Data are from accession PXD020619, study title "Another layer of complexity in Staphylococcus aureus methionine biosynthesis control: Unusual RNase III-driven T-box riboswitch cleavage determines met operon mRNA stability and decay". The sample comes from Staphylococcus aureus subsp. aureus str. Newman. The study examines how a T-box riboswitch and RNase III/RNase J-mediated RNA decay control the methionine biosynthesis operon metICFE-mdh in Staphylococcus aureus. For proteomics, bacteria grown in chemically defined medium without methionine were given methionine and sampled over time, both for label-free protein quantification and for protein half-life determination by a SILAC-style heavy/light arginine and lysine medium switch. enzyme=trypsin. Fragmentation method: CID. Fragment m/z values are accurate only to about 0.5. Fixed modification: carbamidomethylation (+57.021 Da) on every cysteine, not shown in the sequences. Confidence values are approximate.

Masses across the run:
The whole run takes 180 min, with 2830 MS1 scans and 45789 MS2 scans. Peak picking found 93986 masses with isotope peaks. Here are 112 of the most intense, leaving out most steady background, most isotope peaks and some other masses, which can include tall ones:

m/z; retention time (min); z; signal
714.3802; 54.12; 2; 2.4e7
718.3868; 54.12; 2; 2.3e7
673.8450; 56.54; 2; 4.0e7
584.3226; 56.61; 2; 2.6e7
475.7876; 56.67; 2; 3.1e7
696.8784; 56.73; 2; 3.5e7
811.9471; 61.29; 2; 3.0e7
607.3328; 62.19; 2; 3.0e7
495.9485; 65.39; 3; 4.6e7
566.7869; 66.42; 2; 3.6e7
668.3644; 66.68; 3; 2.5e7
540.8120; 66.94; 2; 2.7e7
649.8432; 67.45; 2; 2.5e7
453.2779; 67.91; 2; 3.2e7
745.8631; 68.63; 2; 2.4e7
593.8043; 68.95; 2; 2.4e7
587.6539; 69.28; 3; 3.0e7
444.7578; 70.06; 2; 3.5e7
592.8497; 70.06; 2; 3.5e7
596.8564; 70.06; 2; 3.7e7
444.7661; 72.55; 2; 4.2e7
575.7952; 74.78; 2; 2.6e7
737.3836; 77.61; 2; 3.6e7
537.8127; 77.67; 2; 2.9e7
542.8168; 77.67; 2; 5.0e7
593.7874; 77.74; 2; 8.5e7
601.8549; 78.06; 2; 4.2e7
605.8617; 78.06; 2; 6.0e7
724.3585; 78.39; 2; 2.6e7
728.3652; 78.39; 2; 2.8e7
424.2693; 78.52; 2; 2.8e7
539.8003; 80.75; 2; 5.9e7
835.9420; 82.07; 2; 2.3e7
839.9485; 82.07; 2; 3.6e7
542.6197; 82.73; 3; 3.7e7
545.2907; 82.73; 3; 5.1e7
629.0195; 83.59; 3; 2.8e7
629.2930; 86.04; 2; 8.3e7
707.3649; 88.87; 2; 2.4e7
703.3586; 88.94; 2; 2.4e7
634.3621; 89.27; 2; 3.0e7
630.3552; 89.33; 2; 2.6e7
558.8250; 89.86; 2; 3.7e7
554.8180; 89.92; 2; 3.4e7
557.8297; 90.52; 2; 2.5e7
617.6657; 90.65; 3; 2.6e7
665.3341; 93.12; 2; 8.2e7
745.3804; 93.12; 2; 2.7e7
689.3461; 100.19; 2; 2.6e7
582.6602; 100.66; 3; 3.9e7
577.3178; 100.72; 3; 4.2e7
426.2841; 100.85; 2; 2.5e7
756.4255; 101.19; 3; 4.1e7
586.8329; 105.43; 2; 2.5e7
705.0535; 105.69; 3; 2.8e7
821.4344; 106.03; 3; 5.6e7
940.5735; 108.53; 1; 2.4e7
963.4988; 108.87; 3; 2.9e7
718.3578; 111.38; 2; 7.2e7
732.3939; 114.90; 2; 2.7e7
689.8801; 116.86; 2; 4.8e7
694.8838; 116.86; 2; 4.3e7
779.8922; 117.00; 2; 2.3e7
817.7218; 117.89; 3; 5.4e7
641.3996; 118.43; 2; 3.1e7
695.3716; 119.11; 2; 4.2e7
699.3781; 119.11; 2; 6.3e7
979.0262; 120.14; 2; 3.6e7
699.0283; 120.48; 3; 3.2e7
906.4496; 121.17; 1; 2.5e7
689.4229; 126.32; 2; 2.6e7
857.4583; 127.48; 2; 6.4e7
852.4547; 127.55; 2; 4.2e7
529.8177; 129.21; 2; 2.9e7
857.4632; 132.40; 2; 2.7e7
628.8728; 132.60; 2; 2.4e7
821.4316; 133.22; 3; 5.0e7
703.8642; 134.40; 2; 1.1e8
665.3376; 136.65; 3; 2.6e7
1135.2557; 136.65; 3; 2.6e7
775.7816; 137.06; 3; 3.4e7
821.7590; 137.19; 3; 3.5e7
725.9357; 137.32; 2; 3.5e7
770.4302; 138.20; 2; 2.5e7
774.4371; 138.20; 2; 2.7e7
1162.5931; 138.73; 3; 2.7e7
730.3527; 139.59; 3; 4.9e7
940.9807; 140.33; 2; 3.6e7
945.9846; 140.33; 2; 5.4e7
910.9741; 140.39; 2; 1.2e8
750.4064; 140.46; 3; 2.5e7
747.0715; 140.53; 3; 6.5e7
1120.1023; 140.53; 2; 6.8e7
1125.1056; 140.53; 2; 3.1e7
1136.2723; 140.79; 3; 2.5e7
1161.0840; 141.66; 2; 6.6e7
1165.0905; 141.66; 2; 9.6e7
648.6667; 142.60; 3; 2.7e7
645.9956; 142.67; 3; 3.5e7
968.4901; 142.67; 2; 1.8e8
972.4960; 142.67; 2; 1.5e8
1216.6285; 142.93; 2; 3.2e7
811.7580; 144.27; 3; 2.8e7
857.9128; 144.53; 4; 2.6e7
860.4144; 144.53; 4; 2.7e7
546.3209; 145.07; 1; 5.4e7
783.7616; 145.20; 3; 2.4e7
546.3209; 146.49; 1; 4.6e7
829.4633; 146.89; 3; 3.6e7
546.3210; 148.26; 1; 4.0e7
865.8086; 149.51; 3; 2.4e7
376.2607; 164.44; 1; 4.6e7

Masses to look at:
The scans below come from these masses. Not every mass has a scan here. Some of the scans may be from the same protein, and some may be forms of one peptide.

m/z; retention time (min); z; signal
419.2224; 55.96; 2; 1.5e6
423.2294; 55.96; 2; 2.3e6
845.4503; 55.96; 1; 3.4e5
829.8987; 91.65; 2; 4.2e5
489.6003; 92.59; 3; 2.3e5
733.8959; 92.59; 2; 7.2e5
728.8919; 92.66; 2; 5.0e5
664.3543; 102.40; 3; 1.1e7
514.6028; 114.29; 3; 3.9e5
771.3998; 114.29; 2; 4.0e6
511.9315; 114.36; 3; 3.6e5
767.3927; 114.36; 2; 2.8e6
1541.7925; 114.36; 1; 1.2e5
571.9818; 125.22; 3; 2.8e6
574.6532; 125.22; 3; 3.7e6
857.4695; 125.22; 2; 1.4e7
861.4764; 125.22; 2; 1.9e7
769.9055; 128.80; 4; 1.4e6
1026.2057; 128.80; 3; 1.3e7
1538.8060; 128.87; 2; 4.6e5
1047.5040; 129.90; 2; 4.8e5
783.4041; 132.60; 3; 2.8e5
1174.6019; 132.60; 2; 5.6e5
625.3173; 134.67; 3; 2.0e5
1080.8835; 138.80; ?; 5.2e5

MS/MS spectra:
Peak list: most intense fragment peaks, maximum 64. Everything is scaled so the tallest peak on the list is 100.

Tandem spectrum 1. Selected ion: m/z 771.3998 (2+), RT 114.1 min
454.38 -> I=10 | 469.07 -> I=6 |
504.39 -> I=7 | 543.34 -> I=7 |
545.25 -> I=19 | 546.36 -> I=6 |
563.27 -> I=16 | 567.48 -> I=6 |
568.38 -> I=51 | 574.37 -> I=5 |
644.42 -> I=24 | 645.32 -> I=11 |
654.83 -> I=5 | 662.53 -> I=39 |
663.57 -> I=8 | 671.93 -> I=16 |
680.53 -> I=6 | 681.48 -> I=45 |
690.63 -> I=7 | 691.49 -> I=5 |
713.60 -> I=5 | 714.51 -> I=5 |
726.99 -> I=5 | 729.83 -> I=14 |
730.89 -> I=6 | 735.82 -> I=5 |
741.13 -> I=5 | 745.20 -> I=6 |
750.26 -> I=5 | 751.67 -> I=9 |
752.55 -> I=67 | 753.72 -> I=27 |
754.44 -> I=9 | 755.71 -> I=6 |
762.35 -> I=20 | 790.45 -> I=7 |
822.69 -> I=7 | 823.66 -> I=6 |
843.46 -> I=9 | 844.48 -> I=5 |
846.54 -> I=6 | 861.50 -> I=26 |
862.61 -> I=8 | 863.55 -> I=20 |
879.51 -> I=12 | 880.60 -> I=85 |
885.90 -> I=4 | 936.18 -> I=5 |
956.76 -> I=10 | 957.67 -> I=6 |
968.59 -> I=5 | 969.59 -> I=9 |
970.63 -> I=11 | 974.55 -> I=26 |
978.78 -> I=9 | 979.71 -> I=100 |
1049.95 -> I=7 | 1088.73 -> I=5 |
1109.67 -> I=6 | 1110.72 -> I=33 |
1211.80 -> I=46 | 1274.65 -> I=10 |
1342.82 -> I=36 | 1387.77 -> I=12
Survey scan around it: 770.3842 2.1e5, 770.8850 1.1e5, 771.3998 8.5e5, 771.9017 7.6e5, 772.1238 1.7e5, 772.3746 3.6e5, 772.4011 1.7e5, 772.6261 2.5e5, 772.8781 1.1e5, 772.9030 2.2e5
ID: AQMTMVQAINDALK[+8.0142] (confidence 99%)
Peak labels: 454.38 [y(4)], 568.38 [y(5)], 681.48 [y(6)], 752.55 [y(7)], 880.60 [y(8)], 979.71 [y(9)], 1110.72 [y(10)], 1211.80 [y(11)], 1342.82 [y(12)], 671.93 [y(12)^2+], 563.27 [b(5)], 662.53 [b(6)], 790.45 [b(7)], 861.50 [b(8)], 974.55 [b(9)], 1088.73 [b(10)], 1274.65 [b(12)], 1387.77 [b(13)], 863.55 [y(8)-17], 545.25 [b(5)-18], 644.42 [b(6)-18], 843.46 [b(8)-18], 762.35 [p-18^2+], 663.57 [b(6) M+1], 753.72 [y(7) M+1]

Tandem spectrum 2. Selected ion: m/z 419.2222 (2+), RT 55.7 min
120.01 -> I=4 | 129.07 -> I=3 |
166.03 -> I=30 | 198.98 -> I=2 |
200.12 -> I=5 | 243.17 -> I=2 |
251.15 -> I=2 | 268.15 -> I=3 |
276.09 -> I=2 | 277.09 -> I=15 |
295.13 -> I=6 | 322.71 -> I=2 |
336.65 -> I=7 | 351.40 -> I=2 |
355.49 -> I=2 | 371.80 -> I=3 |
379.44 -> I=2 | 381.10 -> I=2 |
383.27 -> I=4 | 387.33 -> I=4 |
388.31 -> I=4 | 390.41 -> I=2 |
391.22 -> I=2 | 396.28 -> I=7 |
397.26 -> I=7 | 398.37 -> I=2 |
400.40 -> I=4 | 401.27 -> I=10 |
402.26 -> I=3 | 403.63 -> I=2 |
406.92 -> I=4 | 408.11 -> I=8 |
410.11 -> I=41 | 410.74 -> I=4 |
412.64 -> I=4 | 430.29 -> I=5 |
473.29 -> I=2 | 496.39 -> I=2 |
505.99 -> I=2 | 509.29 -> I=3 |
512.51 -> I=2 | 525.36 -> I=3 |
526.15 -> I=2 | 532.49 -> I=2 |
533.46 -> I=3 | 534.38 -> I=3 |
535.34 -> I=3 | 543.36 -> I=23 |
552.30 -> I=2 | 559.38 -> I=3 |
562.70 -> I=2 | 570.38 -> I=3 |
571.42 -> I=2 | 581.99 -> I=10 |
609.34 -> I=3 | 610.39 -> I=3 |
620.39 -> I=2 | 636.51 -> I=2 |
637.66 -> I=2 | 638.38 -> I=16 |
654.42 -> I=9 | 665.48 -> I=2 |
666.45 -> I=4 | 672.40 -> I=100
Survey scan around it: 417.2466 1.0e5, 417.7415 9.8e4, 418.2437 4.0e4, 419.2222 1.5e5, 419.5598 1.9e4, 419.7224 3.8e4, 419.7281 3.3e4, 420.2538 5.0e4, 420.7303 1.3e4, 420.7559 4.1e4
ID: AKETLEF (confidence 99%)
Peak labels: 166.03 [y(1)], 295.13 [y(2)], 408.11 [y(3)], 509.29 [y(4)], 638.38 [y(5)], 200.12 [b(2)], 430.29 [b(4)], 543.36 [b(5)], 672.40 [b(6)], 277.09 [y(2)-18], 620.39 [y(5)-18], 525.36 [b(5)-18], 654.42 [b(6)-18], 410.11 [p-18^2+], 120.01 [imm. F]

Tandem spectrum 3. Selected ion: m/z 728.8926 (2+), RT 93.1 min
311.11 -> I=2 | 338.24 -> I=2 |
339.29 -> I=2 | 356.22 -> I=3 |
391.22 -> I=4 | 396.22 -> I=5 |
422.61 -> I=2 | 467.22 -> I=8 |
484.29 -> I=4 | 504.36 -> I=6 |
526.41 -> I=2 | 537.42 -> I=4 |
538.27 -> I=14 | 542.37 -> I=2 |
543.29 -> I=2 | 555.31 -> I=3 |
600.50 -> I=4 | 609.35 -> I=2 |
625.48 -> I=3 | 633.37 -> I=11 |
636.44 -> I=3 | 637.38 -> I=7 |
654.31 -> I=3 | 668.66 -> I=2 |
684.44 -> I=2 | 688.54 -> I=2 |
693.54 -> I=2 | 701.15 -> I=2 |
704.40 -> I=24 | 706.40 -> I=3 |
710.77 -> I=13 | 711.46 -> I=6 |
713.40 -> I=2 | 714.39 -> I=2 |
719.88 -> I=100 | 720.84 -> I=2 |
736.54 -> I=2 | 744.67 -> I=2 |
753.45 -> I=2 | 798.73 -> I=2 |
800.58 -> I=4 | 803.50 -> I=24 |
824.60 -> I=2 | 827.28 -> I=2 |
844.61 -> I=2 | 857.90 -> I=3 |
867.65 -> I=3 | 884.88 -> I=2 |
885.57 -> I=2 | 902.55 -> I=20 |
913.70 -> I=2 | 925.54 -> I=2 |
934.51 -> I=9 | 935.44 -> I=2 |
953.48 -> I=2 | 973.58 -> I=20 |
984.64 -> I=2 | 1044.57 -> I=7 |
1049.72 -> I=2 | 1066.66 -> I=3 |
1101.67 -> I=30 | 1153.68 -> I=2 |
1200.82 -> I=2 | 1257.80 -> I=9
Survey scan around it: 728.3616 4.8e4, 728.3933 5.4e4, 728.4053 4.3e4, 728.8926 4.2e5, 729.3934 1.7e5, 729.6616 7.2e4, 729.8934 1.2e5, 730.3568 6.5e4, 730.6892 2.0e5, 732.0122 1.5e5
ID: QAGVGAAVVAELSER (confidence 99%)
Peak labels: 391.22 [y(3)], 504.36 [y(4)], 633.37 [y(5)], 704.40 [y(6)], 803.50 [y(7)], 902.55 [y(8)], 973.58 [y(9)], 1044.57 [y(10)], 1101.67 [y(11)], 1257.80 [y(13)], 356.22 [b(4)], 484.29 [b(6)], 555.31 [b(7)], 654.31 [b(8)], 753.45 [b(9)], 824.60 [b(10)], 1066.66 [b(12)], 1153.68 [b(13)], 885.57 [y(8)-17], 338.24 [b(4)-18], 396.22 [b(5)-17], 467.22 [b(6)-17], 537.42 [b(7)-18], 538.27 [b(7)-17], 636.44 [b(8)-18], 637.38 [b(8)-17], 736.54 [b(9)-17], 719.88 [p-18^2+]

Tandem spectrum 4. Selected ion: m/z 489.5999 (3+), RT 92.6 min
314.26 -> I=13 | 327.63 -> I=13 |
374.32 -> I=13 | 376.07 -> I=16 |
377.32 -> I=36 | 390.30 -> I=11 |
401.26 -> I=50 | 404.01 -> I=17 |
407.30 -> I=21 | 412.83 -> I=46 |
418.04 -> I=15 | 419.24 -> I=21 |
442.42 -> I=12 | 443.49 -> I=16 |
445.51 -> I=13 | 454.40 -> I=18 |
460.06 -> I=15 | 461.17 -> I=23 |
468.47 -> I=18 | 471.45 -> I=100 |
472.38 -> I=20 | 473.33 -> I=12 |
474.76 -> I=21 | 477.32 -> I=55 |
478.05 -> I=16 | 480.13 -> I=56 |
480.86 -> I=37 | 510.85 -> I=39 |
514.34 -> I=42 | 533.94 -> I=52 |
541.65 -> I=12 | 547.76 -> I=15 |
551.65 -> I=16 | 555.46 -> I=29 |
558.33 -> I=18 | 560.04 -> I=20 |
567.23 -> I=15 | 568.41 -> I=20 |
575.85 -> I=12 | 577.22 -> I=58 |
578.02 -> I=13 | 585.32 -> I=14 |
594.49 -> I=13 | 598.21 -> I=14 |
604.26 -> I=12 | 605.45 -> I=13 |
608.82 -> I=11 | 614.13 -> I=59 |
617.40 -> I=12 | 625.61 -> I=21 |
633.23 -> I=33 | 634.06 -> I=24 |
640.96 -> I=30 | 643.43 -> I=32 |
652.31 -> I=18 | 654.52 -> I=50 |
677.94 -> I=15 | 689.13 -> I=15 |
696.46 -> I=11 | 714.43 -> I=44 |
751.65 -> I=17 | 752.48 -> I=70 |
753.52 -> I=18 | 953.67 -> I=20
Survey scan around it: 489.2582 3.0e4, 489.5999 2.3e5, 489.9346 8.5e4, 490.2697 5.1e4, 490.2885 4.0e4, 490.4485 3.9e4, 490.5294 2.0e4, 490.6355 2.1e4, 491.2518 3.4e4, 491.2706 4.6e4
Compared with scan 3, the neutral mass is about 10.01 Da heavier. Recurring here: that scan's b(8). Shifted by that mass: scan 3's y(3) to 401.26, y(4) to 514.34, y(5) to 643.43, y(6) to 714.43.
ID: QAGVGAAVVAELSER[+10.0083] (confidence 99%)
Peak labels: 314.26 [y(2)], 401.26 [y(3)], 514.34 [y(4)], 643.43 [y(5)], 714.43 [y(6)], 407.30 [y(7)^2+], 654.52 [b(8)], 377.32 [b(9)^2+], 412.83 [b(10)^2+], 477.32 [b(11)^2+], 533.94 [b(12)^2+], 577.22 [b(13)^2+], 696.46 [y(6)-18], 468.47 [b(11)-18^2+]

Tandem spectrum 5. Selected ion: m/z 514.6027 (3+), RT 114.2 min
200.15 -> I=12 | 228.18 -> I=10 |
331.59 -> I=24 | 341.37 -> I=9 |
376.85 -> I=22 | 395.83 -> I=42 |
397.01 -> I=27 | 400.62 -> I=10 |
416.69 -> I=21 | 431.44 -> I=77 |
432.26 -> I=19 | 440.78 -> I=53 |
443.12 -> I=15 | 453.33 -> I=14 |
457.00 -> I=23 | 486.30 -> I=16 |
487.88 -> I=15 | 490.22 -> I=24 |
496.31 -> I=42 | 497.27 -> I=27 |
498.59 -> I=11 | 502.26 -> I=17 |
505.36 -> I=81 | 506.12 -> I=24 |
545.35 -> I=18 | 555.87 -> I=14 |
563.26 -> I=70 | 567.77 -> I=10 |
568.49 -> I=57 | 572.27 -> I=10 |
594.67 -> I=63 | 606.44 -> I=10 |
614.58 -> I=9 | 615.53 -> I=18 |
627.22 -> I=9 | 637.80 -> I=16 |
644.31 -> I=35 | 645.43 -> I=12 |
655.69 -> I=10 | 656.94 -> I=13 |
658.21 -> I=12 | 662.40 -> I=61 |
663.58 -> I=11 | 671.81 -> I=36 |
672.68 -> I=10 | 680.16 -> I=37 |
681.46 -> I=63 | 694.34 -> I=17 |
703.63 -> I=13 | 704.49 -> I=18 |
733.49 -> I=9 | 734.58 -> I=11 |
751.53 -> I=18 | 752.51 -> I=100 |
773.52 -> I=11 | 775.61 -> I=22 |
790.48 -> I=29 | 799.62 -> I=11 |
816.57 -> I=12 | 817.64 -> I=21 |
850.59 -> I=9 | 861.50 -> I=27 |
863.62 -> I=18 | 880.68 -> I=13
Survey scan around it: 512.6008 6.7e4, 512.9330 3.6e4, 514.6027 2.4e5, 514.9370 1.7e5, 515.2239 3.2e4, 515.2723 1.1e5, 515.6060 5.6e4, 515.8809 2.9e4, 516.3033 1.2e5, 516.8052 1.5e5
The same neutral mass as scan 1, in a different charge state and at about the same time. Recurring here: that scan's b(6), b(7), b(8), y(5), y(6), y(7), y(8) and y(12)^2+.
ID: AQMTMVQAINDALK[+8.0142] (confidence 99%)
Peak labels: 568.49 [y(5)], 681.46 [y(6)], 752.51 [y(7)], 376.85 [y(7)^2+], 880.68 [y(8)], 440.78 [y(8)^2+], 555.87 [y(10)^2+], 606.44 [y(11)^2+], 671.81 [y(12)^2+], 200.15 [b(2)], 563.26 [b(5)], 662.40 [b(6)], 790.48 [b(7)], 395.83 [b(7)^2+], 861.50 [b(8)], 431.44 [b(8)^2+], 487.88 [b(9)^2+], 637.80 [b(12)^2+], 694.34 [b(13)^2+], 663.58 [b(6) M+1]

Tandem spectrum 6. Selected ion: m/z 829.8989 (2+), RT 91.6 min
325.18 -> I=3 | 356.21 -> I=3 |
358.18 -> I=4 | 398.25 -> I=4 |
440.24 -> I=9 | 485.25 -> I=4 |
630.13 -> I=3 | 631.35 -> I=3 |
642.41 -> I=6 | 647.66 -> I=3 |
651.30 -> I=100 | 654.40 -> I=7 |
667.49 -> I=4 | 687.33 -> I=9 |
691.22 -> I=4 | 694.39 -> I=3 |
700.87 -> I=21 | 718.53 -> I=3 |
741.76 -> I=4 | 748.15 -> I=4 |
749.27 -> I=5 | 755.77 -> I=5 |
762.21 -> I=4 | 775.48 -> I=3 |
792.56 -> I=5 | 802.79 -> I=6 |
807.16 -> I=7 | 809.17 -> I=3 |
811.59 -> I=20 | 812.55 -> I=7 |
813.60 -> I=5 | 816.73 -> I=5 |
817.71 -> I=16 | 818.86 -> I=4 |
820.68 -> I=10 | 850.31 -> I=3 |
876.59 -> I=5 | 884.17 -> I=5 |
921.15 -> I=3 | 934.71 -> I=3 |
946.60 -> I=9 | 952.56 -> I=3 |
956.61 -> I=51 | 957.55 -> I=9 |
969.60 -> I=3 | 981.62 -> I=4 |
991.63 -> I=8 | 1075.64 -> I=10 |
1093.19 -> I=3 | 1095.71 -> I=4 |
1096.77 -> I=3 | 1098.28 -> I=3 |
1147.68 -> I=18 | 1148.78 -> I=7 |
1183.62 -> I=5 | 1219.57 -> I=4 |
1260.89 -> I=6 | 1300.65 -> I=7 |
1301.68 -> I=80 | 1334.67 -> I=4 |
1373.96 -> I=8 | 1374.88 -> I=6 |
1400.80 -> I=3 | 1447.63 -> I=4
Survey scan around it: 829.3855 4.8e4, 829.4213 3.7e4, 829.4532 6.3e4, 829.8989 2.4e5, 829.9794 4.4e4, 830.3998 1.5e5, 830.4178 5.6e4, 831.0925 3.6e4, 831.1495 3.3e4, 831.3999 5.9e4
ID: EEVPEEEYTIDIGK[+8.0142] (confidence 99%)
Peak labels: 325.18 [y(3)], 440.24 [y(4)], 654.40 [y(6)], 817.71 [y(7)], 946.60 [y(8)], 1075.64 [y(9)], 1301.68 [y(11)], 651.30 [y(11)^2+], 1400.80 [y(12)], 700.87 [y(12)^2+], 358.18 [b(3)], 1219.57 [b(10)], 1334.67 [b(11)], 1447.63 [b(12)], 820.68 [p-18^2+], 818.86 [y(7) M+1]

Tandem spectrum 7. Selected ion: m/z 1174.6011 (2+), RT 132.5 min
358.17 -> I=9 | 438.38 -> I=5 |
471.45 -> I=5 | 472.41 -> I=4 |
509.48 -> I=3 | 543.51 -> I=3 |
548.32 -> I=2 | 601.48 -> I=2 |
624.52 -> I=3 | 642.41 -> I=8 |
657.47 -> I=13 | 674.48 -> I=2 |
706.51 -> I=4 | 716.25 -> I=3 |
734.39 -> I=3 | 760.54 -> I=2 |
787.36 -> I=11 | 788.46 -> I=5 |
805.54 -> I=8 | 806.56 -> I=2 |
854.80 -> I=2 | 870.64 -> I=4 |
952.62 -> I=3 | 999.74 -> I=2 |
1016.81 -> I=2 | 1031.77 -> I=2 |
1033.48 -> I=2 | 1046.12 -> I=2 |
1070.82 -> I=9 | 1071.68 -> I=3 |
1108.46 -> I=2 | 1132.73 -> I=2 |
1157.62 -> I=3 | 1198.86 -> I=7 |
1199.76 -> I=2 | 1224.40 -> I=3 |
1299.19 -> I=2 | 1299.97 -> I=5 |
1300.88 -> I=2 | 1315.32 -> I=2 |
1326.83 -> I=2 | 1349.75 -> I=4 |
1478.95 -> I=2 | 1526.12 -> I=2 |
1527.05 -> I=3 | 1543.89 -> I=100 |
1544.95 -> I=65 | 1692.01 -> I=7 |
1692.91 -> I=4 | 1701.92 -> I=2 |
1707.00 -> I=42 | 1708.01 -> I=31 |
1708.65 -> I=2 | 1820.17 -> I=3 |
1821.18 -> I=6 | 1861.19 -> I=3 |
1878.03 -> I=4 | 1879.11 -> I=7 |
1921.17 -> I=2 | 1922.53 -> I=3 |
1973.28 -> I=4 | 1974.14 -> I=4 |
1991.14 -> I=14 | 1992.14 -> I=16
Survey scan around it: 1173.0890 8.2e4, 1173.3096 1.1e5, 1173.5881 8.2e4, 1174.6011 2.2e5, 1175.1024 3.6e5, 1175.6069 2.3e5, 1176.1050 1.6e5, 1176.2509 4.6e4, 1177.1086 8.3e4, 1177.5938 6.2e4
ID: VAAADTIYPFTQAENVWLPNK (confidence 99%)
Peak labels: 358.17 [y(3)], 471.45 [y(4)], 657.47 [y(5)], 870.64 [y(7)], 999.74 [y(8)], 1070.82 [y(9)], 1198.86 [y(10)], 1543.89 [y(13)], 1707.00 [y(14)], 1820.17 [y(15)], 1921.17 [y(16)], 642.41 [b(7)], 805.54 [b(8)], 1349.75 [b(13)], 1478.95 [b(14)], 1692.01 [b(16)], 1878.03 [b(17)], 1991.14 [b(18)], 1527.05 [y(13)-17], 624.52 [b(7)-18], 787.36 [b(8)-18], 1132.73 [b(11)-18], 788.46 [b(8)-18 M+1], 806.56 [b(8) M+1], 1071.68 [y(9) M+1], 1199.76 [y(10) M+1], 1544.95 [y(13) M+1], 1692.91 [b(16) M+1], 1708.01 [y(14) M+1], 1992.14 [b(18) M+1]

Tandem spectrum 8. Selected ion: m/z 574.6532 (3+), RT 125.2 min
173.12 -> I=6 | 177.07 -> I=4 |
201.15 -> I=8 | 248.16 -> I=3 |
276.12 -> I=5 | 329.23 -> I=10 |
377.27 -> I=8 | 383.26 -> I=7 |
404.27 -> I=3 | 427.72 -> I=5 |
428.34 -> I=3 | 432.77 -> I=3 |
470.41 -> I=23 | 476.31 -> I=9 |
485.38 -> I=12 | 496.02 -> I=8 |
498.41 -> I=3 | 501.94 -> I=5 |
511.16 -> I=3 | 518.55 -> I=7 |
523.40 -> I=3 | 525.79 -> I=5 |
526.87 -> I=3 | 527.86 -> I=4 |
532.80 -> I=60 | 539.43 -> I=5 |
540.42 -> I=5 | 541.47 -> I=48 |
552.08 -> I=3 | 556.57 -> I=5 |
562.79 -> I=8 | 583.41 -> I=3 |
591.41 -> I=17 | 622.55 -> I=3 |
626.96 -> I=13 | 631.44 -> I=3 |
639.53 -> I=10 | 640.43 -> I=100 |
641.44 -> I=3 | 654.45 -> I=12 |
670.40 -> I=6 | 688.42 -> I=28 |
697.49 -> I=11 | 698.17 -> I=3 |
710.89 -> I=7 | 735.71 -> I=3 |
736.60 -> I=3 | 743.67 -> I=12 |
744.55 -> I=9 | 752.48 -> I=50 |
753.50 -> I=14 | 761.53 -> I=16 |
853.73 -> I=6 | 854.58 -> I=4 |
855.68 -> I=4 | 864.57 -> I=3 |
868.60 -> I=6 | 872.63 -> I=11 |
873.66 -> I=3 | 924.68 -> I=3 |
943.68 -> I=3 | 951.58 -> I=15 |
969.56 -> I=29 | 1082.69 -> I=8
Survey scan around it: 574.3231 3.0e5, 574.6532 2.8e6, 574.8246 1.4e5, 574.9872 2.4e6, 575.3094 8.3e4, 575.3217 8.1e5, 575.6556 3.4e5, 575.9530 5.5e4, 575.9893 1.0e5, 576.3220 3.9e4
ID: TVQPIDVDTIVASVEK[+8.0142] (confidence 99%)
Peak labels: 383.26 [y(3)], 470.41 [y(4)], 541.47 [y(5)], 640.43 [y(6)], 697.49 [y(13)^2+], 761.53 [y(14)^2+], 201.15 [b(2)], 329.23 [b(3)], 539.43 [b(5)], 654.45 [b(6)], 868.60 [b(8)], 1082.69 [b(10)], 591.41 [b(11)^2+], 626.96 [b(12)^2+], 670.40 [b(13)^2+], 523.40 [y(5)-18], 688.42 [y(13)-18^2+], 752.48 [y(14)-18^2+], 532.80 [b(10)-18^2+], 173.12 [a(2)], 476.31 [b(9)-18^2+ or y(9)-18^2+], 485.38 [y(9)^2+ or b(9)^2+], 753.50 [y(7) or b(7)], 951.58 [b(9)-18 or y(9)-18], 969.56 [y(9) or b(9)], 641.44 [y(6) M+1]

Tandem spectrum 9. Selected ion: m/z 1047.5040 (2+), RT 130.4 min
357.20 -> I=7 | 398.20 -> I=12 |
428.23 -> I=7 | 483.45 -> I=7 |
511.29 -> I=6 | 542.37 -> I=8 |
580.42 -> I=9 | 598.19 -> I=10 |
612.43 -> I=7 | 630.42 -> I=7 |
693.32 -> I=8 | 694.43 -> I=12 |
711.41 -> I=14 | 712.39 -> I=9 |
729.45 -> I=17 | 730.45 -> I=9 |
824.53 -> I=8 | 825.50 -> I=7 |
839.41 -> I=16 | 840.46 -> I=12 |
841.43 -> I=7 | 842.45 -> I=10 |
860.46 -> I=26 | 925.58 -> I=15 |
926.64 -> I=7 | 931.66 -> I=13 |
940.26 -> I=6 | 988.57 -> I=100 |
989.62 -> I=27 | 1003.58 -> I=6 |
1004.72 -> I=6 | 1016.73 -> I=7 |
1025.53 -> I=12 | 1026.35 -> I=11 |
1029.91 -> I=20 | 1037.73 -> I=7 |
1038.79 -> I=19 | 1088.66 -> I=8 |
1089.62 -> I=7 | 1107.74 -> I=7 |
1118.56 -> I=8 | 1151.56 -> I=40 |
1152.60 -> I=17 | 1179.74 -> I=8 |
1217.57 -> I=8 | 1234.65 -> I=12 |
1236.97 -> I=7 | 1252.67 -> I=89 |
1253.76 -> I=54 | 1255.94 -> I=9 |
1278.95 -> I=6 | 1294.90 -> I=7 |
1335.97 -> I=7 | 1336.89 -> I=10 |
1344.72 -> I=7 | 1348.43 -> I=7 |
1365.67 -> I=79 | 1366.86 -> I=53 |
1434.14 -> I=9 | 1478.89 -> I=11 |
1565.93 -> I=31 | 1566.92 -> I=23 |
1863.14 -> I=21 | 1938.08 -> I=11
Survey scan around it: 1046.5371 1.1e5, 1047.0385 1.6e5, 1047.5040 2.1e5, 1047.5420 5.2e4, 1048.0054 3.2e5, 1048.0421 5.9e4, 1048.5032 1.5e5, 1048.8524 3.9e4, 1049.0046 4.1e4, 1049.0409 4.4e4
ID: EGNDISIITYGAMVQESMK[+8.0142] (confidence 99%)
Peak labels: 630.42 [y(5)], 860.46 [y(7)], 931.66 [y(8)], 988.57 [y(9)], 1151.56 [y(10)], 1252.67 [y(11)], 1478.89 [y(13)], 1565.93 [y(14)], 842.45 [b(8)], 1234.65 [b(12)], 612.43 [y(5)-18], 398.20 [b(4)-18], 511.29 [b(5)-18], 598.19 [b(6)-18], 824.53 [b(8)-18], 925.58 [b(9)-18], 1088.66 [b(10)-18], 1217.57 [b(12)-17], 711.41 [b(7)-18 or y(6)-18], 729.45 [y(6) or b(7)], 1365.67 [y(12) or b(13)], 1038.79 [p-18^2+], 989.62 [y(9) M+1], 1152.60 [y(10) M+1], 1253.76 [y(11) M+1], 1566.92 [y(14) M+1]

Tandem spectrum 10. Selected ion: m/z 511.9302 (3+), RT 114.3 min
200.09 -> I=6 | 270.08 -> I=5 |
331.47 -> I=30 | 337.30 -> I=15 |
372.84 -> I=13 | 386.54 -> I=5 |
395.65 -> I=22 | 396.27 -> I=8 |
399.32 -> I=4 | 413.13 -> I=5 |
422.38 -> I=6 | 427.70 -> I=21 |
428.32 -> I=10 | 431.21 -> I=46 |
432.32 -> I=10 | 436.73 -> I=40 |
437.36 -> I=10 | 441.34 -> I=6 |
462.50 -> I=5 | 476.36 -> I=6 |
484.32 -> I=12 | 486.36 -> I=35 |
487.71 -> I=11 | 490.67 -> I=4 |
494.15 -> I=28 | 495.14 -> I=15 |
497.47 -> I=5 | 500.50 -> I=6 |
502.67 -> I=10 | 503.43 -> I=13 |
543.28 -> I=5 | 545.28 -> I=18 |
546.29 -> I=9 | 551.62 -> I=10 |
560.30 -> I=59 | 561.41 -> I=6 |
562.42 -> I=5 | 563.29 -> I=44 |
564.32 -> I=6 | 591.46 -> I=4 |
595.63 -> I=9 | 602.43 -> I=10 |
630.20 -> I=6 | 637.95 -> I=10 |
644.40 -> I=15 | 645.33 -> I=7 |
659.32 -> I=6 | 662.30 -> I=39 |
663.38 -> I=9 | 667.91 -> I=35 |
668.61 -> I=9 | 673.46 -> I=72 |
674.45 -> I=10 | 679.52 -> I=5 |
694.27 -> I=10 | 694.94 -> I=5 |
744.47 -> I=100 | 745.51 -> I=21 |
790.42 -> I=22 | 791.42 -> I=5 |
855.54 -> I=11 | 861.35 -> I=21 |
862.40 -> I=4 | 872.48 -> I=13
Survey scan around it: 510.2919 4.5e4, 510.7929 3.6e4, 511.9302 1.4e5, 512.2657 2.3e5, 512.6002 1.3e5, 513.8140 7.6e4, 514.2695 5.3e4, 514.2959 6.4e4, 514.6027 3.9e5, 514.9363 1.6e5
Against scan 1, this peptide measures about 8.02 Da lighter. Shared peaks include scan 1's b(5), b(6), b(7) and b(8). Shifted by that mass, divided by the ion's charge: scan 1's y(5) to 560.30, y(6) to 673.46, y(7) to 744.47, y(8) to 872.48, y(12)^2+ to 667.91.
ID: AQMTMVQAINDALK (confidence 99%)
Peak labels: 560.30 [y(5)], 673.46 [y(6)], 337.30 [y(6)^2+], 744.47 [y(7)], 372.84 [y(7)^2+], 872.48 [y(8)], 436.73 [y(8)^2+], 486.36 [y(9)^2+], 667.91 [y(12)^2+], 200.09 [b(2)], 563.29 [b(5)], 662.30 [b(6)], 790.42 [b(7)], 395.65 [b(7)^2+], 861.35 [b(8)], 431.21 [b(8)^2+], 487.71 [b(9)^2+], 637.95 [b(12)^2+], 694.27 [b(13)^2+], 855.54 [y(8)-17], 644.40 [b(6)-18], 422.38 [b(8)-18^2+], 602.43 [b(11)^2+ or y(11)^2+], 561.41 [y(5) M+1], 564.32 [b(5) M+1], 663.38 [b(6) M+1], 674.45 [y(6) M+1], 745.51 [y(7) M+1], 791.42 [b(7) M+1], 862.40 [b(8) M+1]

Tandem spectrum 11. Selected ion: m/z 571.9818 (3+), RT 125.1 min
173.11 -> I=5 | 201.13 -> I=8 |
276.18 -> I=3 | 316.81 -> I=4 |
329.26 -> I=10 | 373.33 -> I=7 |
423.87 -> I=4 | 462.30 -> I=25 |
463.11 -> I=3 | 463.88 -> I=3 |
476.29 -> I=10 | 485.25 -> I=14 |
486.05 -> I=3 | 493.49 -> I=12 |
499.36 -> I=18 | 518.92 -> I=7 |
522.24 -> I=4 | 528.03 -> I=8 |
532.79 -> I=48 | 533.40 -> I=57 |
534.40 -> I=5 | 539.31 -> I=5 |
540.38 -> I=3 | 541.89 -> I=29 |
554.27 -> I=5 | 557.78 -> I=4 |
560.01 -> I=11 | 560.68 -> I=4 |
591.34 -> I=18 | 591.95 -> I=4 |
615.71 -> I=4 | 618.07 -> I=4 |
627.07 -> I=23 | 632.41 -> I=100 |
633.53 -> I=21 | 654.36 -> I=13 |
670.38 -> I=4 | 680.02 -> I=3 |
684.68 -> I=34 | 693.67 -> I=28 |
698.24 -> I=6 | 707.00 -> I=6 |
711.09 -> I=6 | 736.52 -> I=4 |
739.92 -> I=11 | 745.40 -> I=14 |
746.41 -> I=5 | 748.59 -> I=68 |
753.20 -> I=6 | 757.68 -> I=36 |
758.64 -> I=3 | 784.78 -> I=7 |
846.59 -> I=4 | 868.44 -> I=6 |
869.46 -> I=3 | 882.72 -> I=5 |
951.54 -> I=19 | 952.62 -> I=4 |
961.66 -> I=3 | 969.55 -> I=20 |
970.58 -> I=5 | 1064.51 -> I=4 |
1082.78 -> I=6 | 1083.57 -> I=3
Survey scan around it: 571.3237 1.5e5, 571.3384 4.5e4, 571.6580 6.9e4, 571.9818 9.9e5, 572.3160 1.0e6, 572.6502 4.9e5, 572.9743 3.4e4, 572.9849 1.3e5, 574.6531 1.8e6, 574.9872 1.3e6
Relative to scan 8, the neutral mass is about 8.01 Da lighter. The peaks in common include that scan's b(2), b(3), b(5), b(6), b(8), b(11)^2+, b(12)^2+ and b(13)^2+. Shifted by that mass, divided by the ion's charge: that scan's y(4) to 462.30, y(5) to 533.40, y(6) to 632.41, y(13)^2+ to 693.67, y(14)^2+ to 757.68.
ID: TVQPIDVDTIVASVEK (confidence 99%)
Peak labels: 276.18 [y(2)], 462.30 [y(4)], 533.40 [y(5)], 632.41 [y(6)], 316.81 [y(6)^2+], 745.40 [y(7)], 373.33 [y(7)^2+], 846.59 [y(8)], 423.87 [y(8)^2+], 961.66 [y(9)], 693.67 [y(13)^2+], 757.68 [y(14)^2+], 201.13 [b(2)], 329.26 [b(3)], 539.31 [b(5)], 654.36 [b(6)], 868.44 [b(8)], 969.55 [b(9)], 485.25 [b(9)^2+], 541.89 [b(10)^2+], 591.34 [b(11)^2+], 627.07 [b(12)^2+], 670.38 [b(13)^2+], 748.59 [y(14)-18^2+], 736.52 [b(7)-17], 951.54 [b(9)-18], 476.29 [b(9)-18^2+], 532.79 [b(10)-18^2+], 173.11 [a(2)], 463.11 [y(4) M+1], 534.40 [y(5) M+1], 633.53 [y(6) M+1], 746.41 [y(7) M+1], 869.46 [b(8) M+1], 952.62 [b(9)-18 M+1], 970.58 [b(9) M+1]

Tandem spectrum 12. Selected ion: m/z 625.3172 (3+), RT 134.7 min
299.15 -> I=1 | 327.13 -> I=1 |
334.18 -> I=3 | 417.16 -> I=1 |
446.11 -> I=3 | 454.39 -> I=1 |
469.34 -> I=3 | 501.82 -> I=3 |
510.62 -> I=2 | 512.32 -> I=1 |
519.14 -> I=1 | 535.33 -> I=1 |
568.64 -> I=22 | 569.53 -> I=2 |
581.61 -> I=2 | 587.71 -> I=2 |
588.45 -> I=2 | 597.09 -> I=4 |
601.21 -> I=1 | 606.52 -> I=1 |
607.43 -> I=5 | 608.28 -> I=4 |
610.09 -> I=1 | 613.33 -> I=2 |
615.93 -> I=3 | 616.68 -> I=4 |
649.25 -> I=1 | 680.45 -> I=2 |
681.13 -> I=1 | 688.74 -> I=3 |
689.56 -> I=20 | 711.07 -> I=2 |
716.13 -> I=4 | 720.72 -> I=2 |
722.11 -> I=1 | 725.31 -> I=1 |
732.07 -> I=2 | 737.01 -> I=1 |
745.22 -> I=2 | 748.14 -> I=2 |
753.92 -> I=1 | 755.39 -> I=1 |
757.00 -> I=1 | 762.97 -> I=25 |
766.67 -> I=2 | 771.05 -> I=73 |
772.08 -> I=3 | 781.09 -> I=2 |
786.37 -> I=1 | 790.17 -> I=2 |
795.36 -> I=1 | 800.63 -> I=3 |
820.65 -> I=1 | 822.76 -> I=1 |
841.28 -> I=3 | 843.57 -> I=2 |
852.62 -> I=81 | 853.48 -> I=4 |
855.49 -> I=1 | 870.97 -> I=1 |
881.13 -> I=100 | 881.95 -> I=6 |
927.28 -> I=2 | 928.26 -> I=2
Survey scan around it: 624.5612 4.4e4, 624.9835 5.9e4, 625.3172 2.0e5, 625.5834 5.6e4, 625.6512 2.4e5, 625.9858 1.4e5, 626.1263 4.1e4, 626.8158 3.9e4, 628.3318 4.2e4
ID: LGYYEIDEWK[+8.0142]DWLK[+8.0142] (confidence 99%)
Peak labels: 689.56 [y(10)^2+], 771.05 [y(11)^2+], 852.62 [y(12)^2+], 881.13 [y(13)^2+], 334.18 [b(3)], 501.82 [y(7)-18^2+], 615.93 [y(9)-18^2+], 680.45 [y(10)-18^2+], 568.64 [y(8)^2+ or y(12)^3+]

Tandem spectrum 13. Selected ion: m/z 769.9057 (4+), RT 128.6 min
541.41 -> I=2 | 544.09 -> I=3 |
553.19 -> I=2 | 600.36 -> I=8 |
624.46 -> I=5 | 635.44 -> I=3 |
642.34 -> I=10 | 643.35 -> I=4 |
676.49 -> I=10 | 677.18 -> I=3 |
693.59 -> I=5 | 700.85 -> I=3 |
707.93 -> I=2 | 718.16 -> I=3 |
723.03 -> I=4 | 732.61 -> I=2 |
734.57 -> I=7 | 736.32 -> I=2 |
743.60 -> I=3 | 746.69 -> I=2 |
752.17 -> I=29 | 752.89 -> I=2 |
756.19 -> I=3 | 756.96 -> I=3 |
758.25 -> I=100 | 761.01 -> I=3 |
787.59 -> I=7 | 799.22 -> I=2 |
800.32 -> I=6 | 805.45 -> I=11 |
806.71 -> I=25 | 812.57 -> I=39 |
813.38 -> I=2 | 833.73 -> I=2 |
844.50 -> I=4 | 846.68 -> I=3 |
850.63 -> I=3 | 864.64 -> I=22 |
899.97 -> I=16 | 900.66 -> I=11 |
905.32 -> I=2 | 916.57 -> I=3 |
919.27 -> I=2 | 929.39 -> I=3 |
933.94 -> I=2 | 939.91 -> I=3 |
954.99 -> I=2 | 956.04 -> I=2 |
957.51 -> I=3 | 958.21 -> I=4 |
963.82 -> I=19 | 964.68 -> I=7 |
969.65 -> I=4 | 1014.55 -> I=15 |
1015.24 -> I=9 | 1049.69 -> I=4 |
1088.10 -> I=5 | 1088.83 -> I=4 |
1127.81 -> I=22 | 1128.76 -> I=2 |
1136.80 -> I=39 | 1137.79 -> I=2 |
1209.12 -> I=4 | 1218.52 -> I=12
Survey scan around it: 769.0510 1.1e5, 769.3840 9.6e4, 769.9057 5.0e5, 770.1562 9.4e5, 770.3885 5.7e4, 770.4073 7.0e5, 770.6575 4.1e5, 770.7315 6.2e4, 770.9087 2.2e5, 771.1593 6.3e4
ID: VAAADTIYPFTQAENVWLPNK[+8.0142]NDIIEK[+8.0142] (confidence 90%)
Peak labels: 864.64 [y(14)^2+], 899.97 [y(15)^2+], 1014.55 [y(17)^2+], 1088.10 [y(18)^2+], 1136.80 [y(19)^2+], 758.25 [y(19)^3+], 1218.52 [y(20)^2+], 812.57 [y(20)^3+], 642.34 [b(7)], 805.45 [b(8)], 1127.81 [y(19)-18^2+], 600.36 [y(10)^2+ or y(15)^3+], 963.82 [y(16)^2+ or y(25)-18^3+], 643.35 [b(7) M+1]

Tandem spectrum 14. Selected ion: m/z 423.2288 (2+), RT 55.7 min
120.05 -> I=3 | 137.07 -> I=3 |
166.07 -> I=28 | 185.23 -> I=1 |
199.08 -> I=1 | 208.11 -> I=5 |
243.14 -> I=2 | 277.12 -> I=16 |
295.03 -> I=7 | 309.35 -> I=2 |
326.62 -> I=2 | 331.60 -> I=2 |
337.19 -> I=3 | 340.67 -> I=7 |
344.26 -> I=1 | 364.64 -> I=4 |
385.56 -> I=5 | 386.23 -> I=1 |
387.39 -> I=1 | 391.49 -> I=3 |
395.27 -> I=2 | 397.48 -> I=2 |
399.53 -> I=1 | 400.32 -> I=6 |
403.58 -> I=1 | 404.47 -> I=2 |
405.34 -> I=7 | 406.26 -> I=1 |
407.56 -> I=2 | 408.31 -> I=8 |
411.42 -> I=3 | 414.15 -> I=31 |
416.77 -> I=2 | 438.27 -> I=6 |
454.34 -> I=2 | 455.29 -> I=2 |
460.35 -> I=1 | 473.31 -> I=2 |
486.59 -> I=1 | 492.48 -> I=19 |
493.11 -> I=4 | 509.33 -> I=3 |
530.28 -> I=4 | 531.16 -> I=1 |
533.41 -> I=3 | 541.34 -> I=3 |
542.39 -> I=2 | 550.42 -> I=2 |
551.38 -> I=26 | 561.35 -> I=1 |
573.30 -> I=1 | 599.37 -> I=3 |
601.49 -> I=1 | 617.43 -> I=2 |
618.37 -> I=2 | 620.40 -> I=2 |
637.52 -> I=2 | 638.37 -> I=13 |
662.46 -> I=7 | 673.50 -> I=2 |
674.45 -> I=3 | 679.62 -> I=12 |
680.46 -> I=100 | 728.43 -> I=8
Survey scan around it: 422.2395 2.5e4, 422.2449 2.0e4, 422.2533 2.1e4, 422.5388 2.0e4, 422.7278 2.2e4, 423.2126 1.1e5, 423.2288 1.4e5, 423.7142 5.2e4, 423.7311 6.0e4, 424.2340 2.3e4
Compared with scan 2, this peptide measures about 8.01 Da heavier. The peaks in common include scan 2's y(1), y(3), y(4) and y(5). Moved by the same mass: that scan's b(2) to 208.11, b(4) to 438.27, b(5) to 551.38, b(6) to 680.46.
ID: AK[+8.0142]ETLEF (confidence 99%)
Peak labels: 166.07 [y(1)], 408.31 [y(3)], 509.33 [y(4)], 638.37 [y(5)], 208.11 [b(2)], 337.19 [b(3)], 438.27 [b(4)], 551.38 [b(5)], 680.46 [b(6)], 277.12 [y(2)-18], 533.41 [b(5)-18], 662.46 [b(6)-18], 414.15 [p-18^2+], 120.05 [imm. F]

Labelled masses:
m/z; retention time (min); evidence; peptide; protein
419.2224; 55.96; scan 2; AKETLEF; pdhB
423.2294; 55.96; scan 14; AK[+8.0142]ETLEF; pdhB
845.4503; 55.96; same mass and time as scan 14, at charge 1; AK[+8.0142]ETLEF; pdhB
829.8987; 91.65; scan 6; EEVPEEEYTIDIGK[+8.0142]; pdhB
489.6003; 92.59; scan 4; QAGVGAAVVAELSER[+10.0083]; pdhB
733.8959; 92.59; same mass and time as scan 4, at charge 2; QAGVGAAVVAELSER[+10.0083]; pdhB
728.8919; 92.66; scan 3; QAGVGAAVVAELSER; pdhB
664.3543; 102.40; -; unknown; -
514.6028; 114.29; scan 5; AQMTMVQAINDALK[+8.0142]; pdhB
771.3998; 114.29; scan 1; AQMTMVQAINDALK[+8.0142]; pdhB
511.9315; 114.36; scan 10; AQMTMVQAINDALK; pdhB
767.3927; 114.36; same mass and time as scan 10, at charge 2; AQMTMVQAINDALK; pdhB
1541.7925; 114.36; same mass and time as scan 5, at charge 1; AQMTMVQAINDALK[+8.0142]; pdhB
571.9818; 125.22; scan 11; TVQPIDVDTIVASVEK; pdhB
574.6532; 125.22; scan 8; TVQPIDVDTIVASVEK[+8.0142]; pdhB
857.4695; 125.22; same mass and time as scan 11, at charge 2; TVQPIDVDTIVASVEK; pdhB
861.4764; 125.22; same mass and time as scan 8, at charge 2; TVQPIDVDTIVASVEK[+8.0142]; pdhB
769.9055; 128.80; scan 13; VAAADTIYPFTQAENVWLPNK[+8.0142]NDIIEK[+8.0142]; pdhB
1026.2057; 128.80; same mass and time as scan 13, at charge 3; VAAADTIYPFTQAENVWLPNK[+8.0142]NDIIEK[+8.0142]; pdhB
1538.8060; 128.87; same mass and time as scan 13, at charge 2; VAAADTIYPFTQAENVWLPNK[+8.0142]NDIIEK[+8.0142]; pdhB
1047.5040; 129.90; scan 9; EGNDISIITYGAMVQESMK[+8.0142]; pdhB
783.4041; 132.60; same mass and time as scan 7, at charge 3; VAAADTIYPFTQAENVWLPNK; pdhB
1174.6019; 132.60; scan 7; VAAADTIYPFTQAENVWLPNK; pdhB
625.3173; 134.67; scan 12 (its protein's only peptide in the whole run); LGYYEIDEWK[+8.0142]DWLK[+8.0142]; dus (rests on one peptide)
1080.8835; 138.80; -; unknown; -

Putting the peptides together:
- Scans 1, 2, 3, 4, 5, 6, 7, 8, 9, 10, 11, 13 and 14: 8 peptides of Pyruvate dehydrogenase E1 component subunit beta (pdhB, P0A0A3). These scans cover residues 2-15, 182-195, 201-219, 238-253, 266-280 and 292-325 of its 325 residues.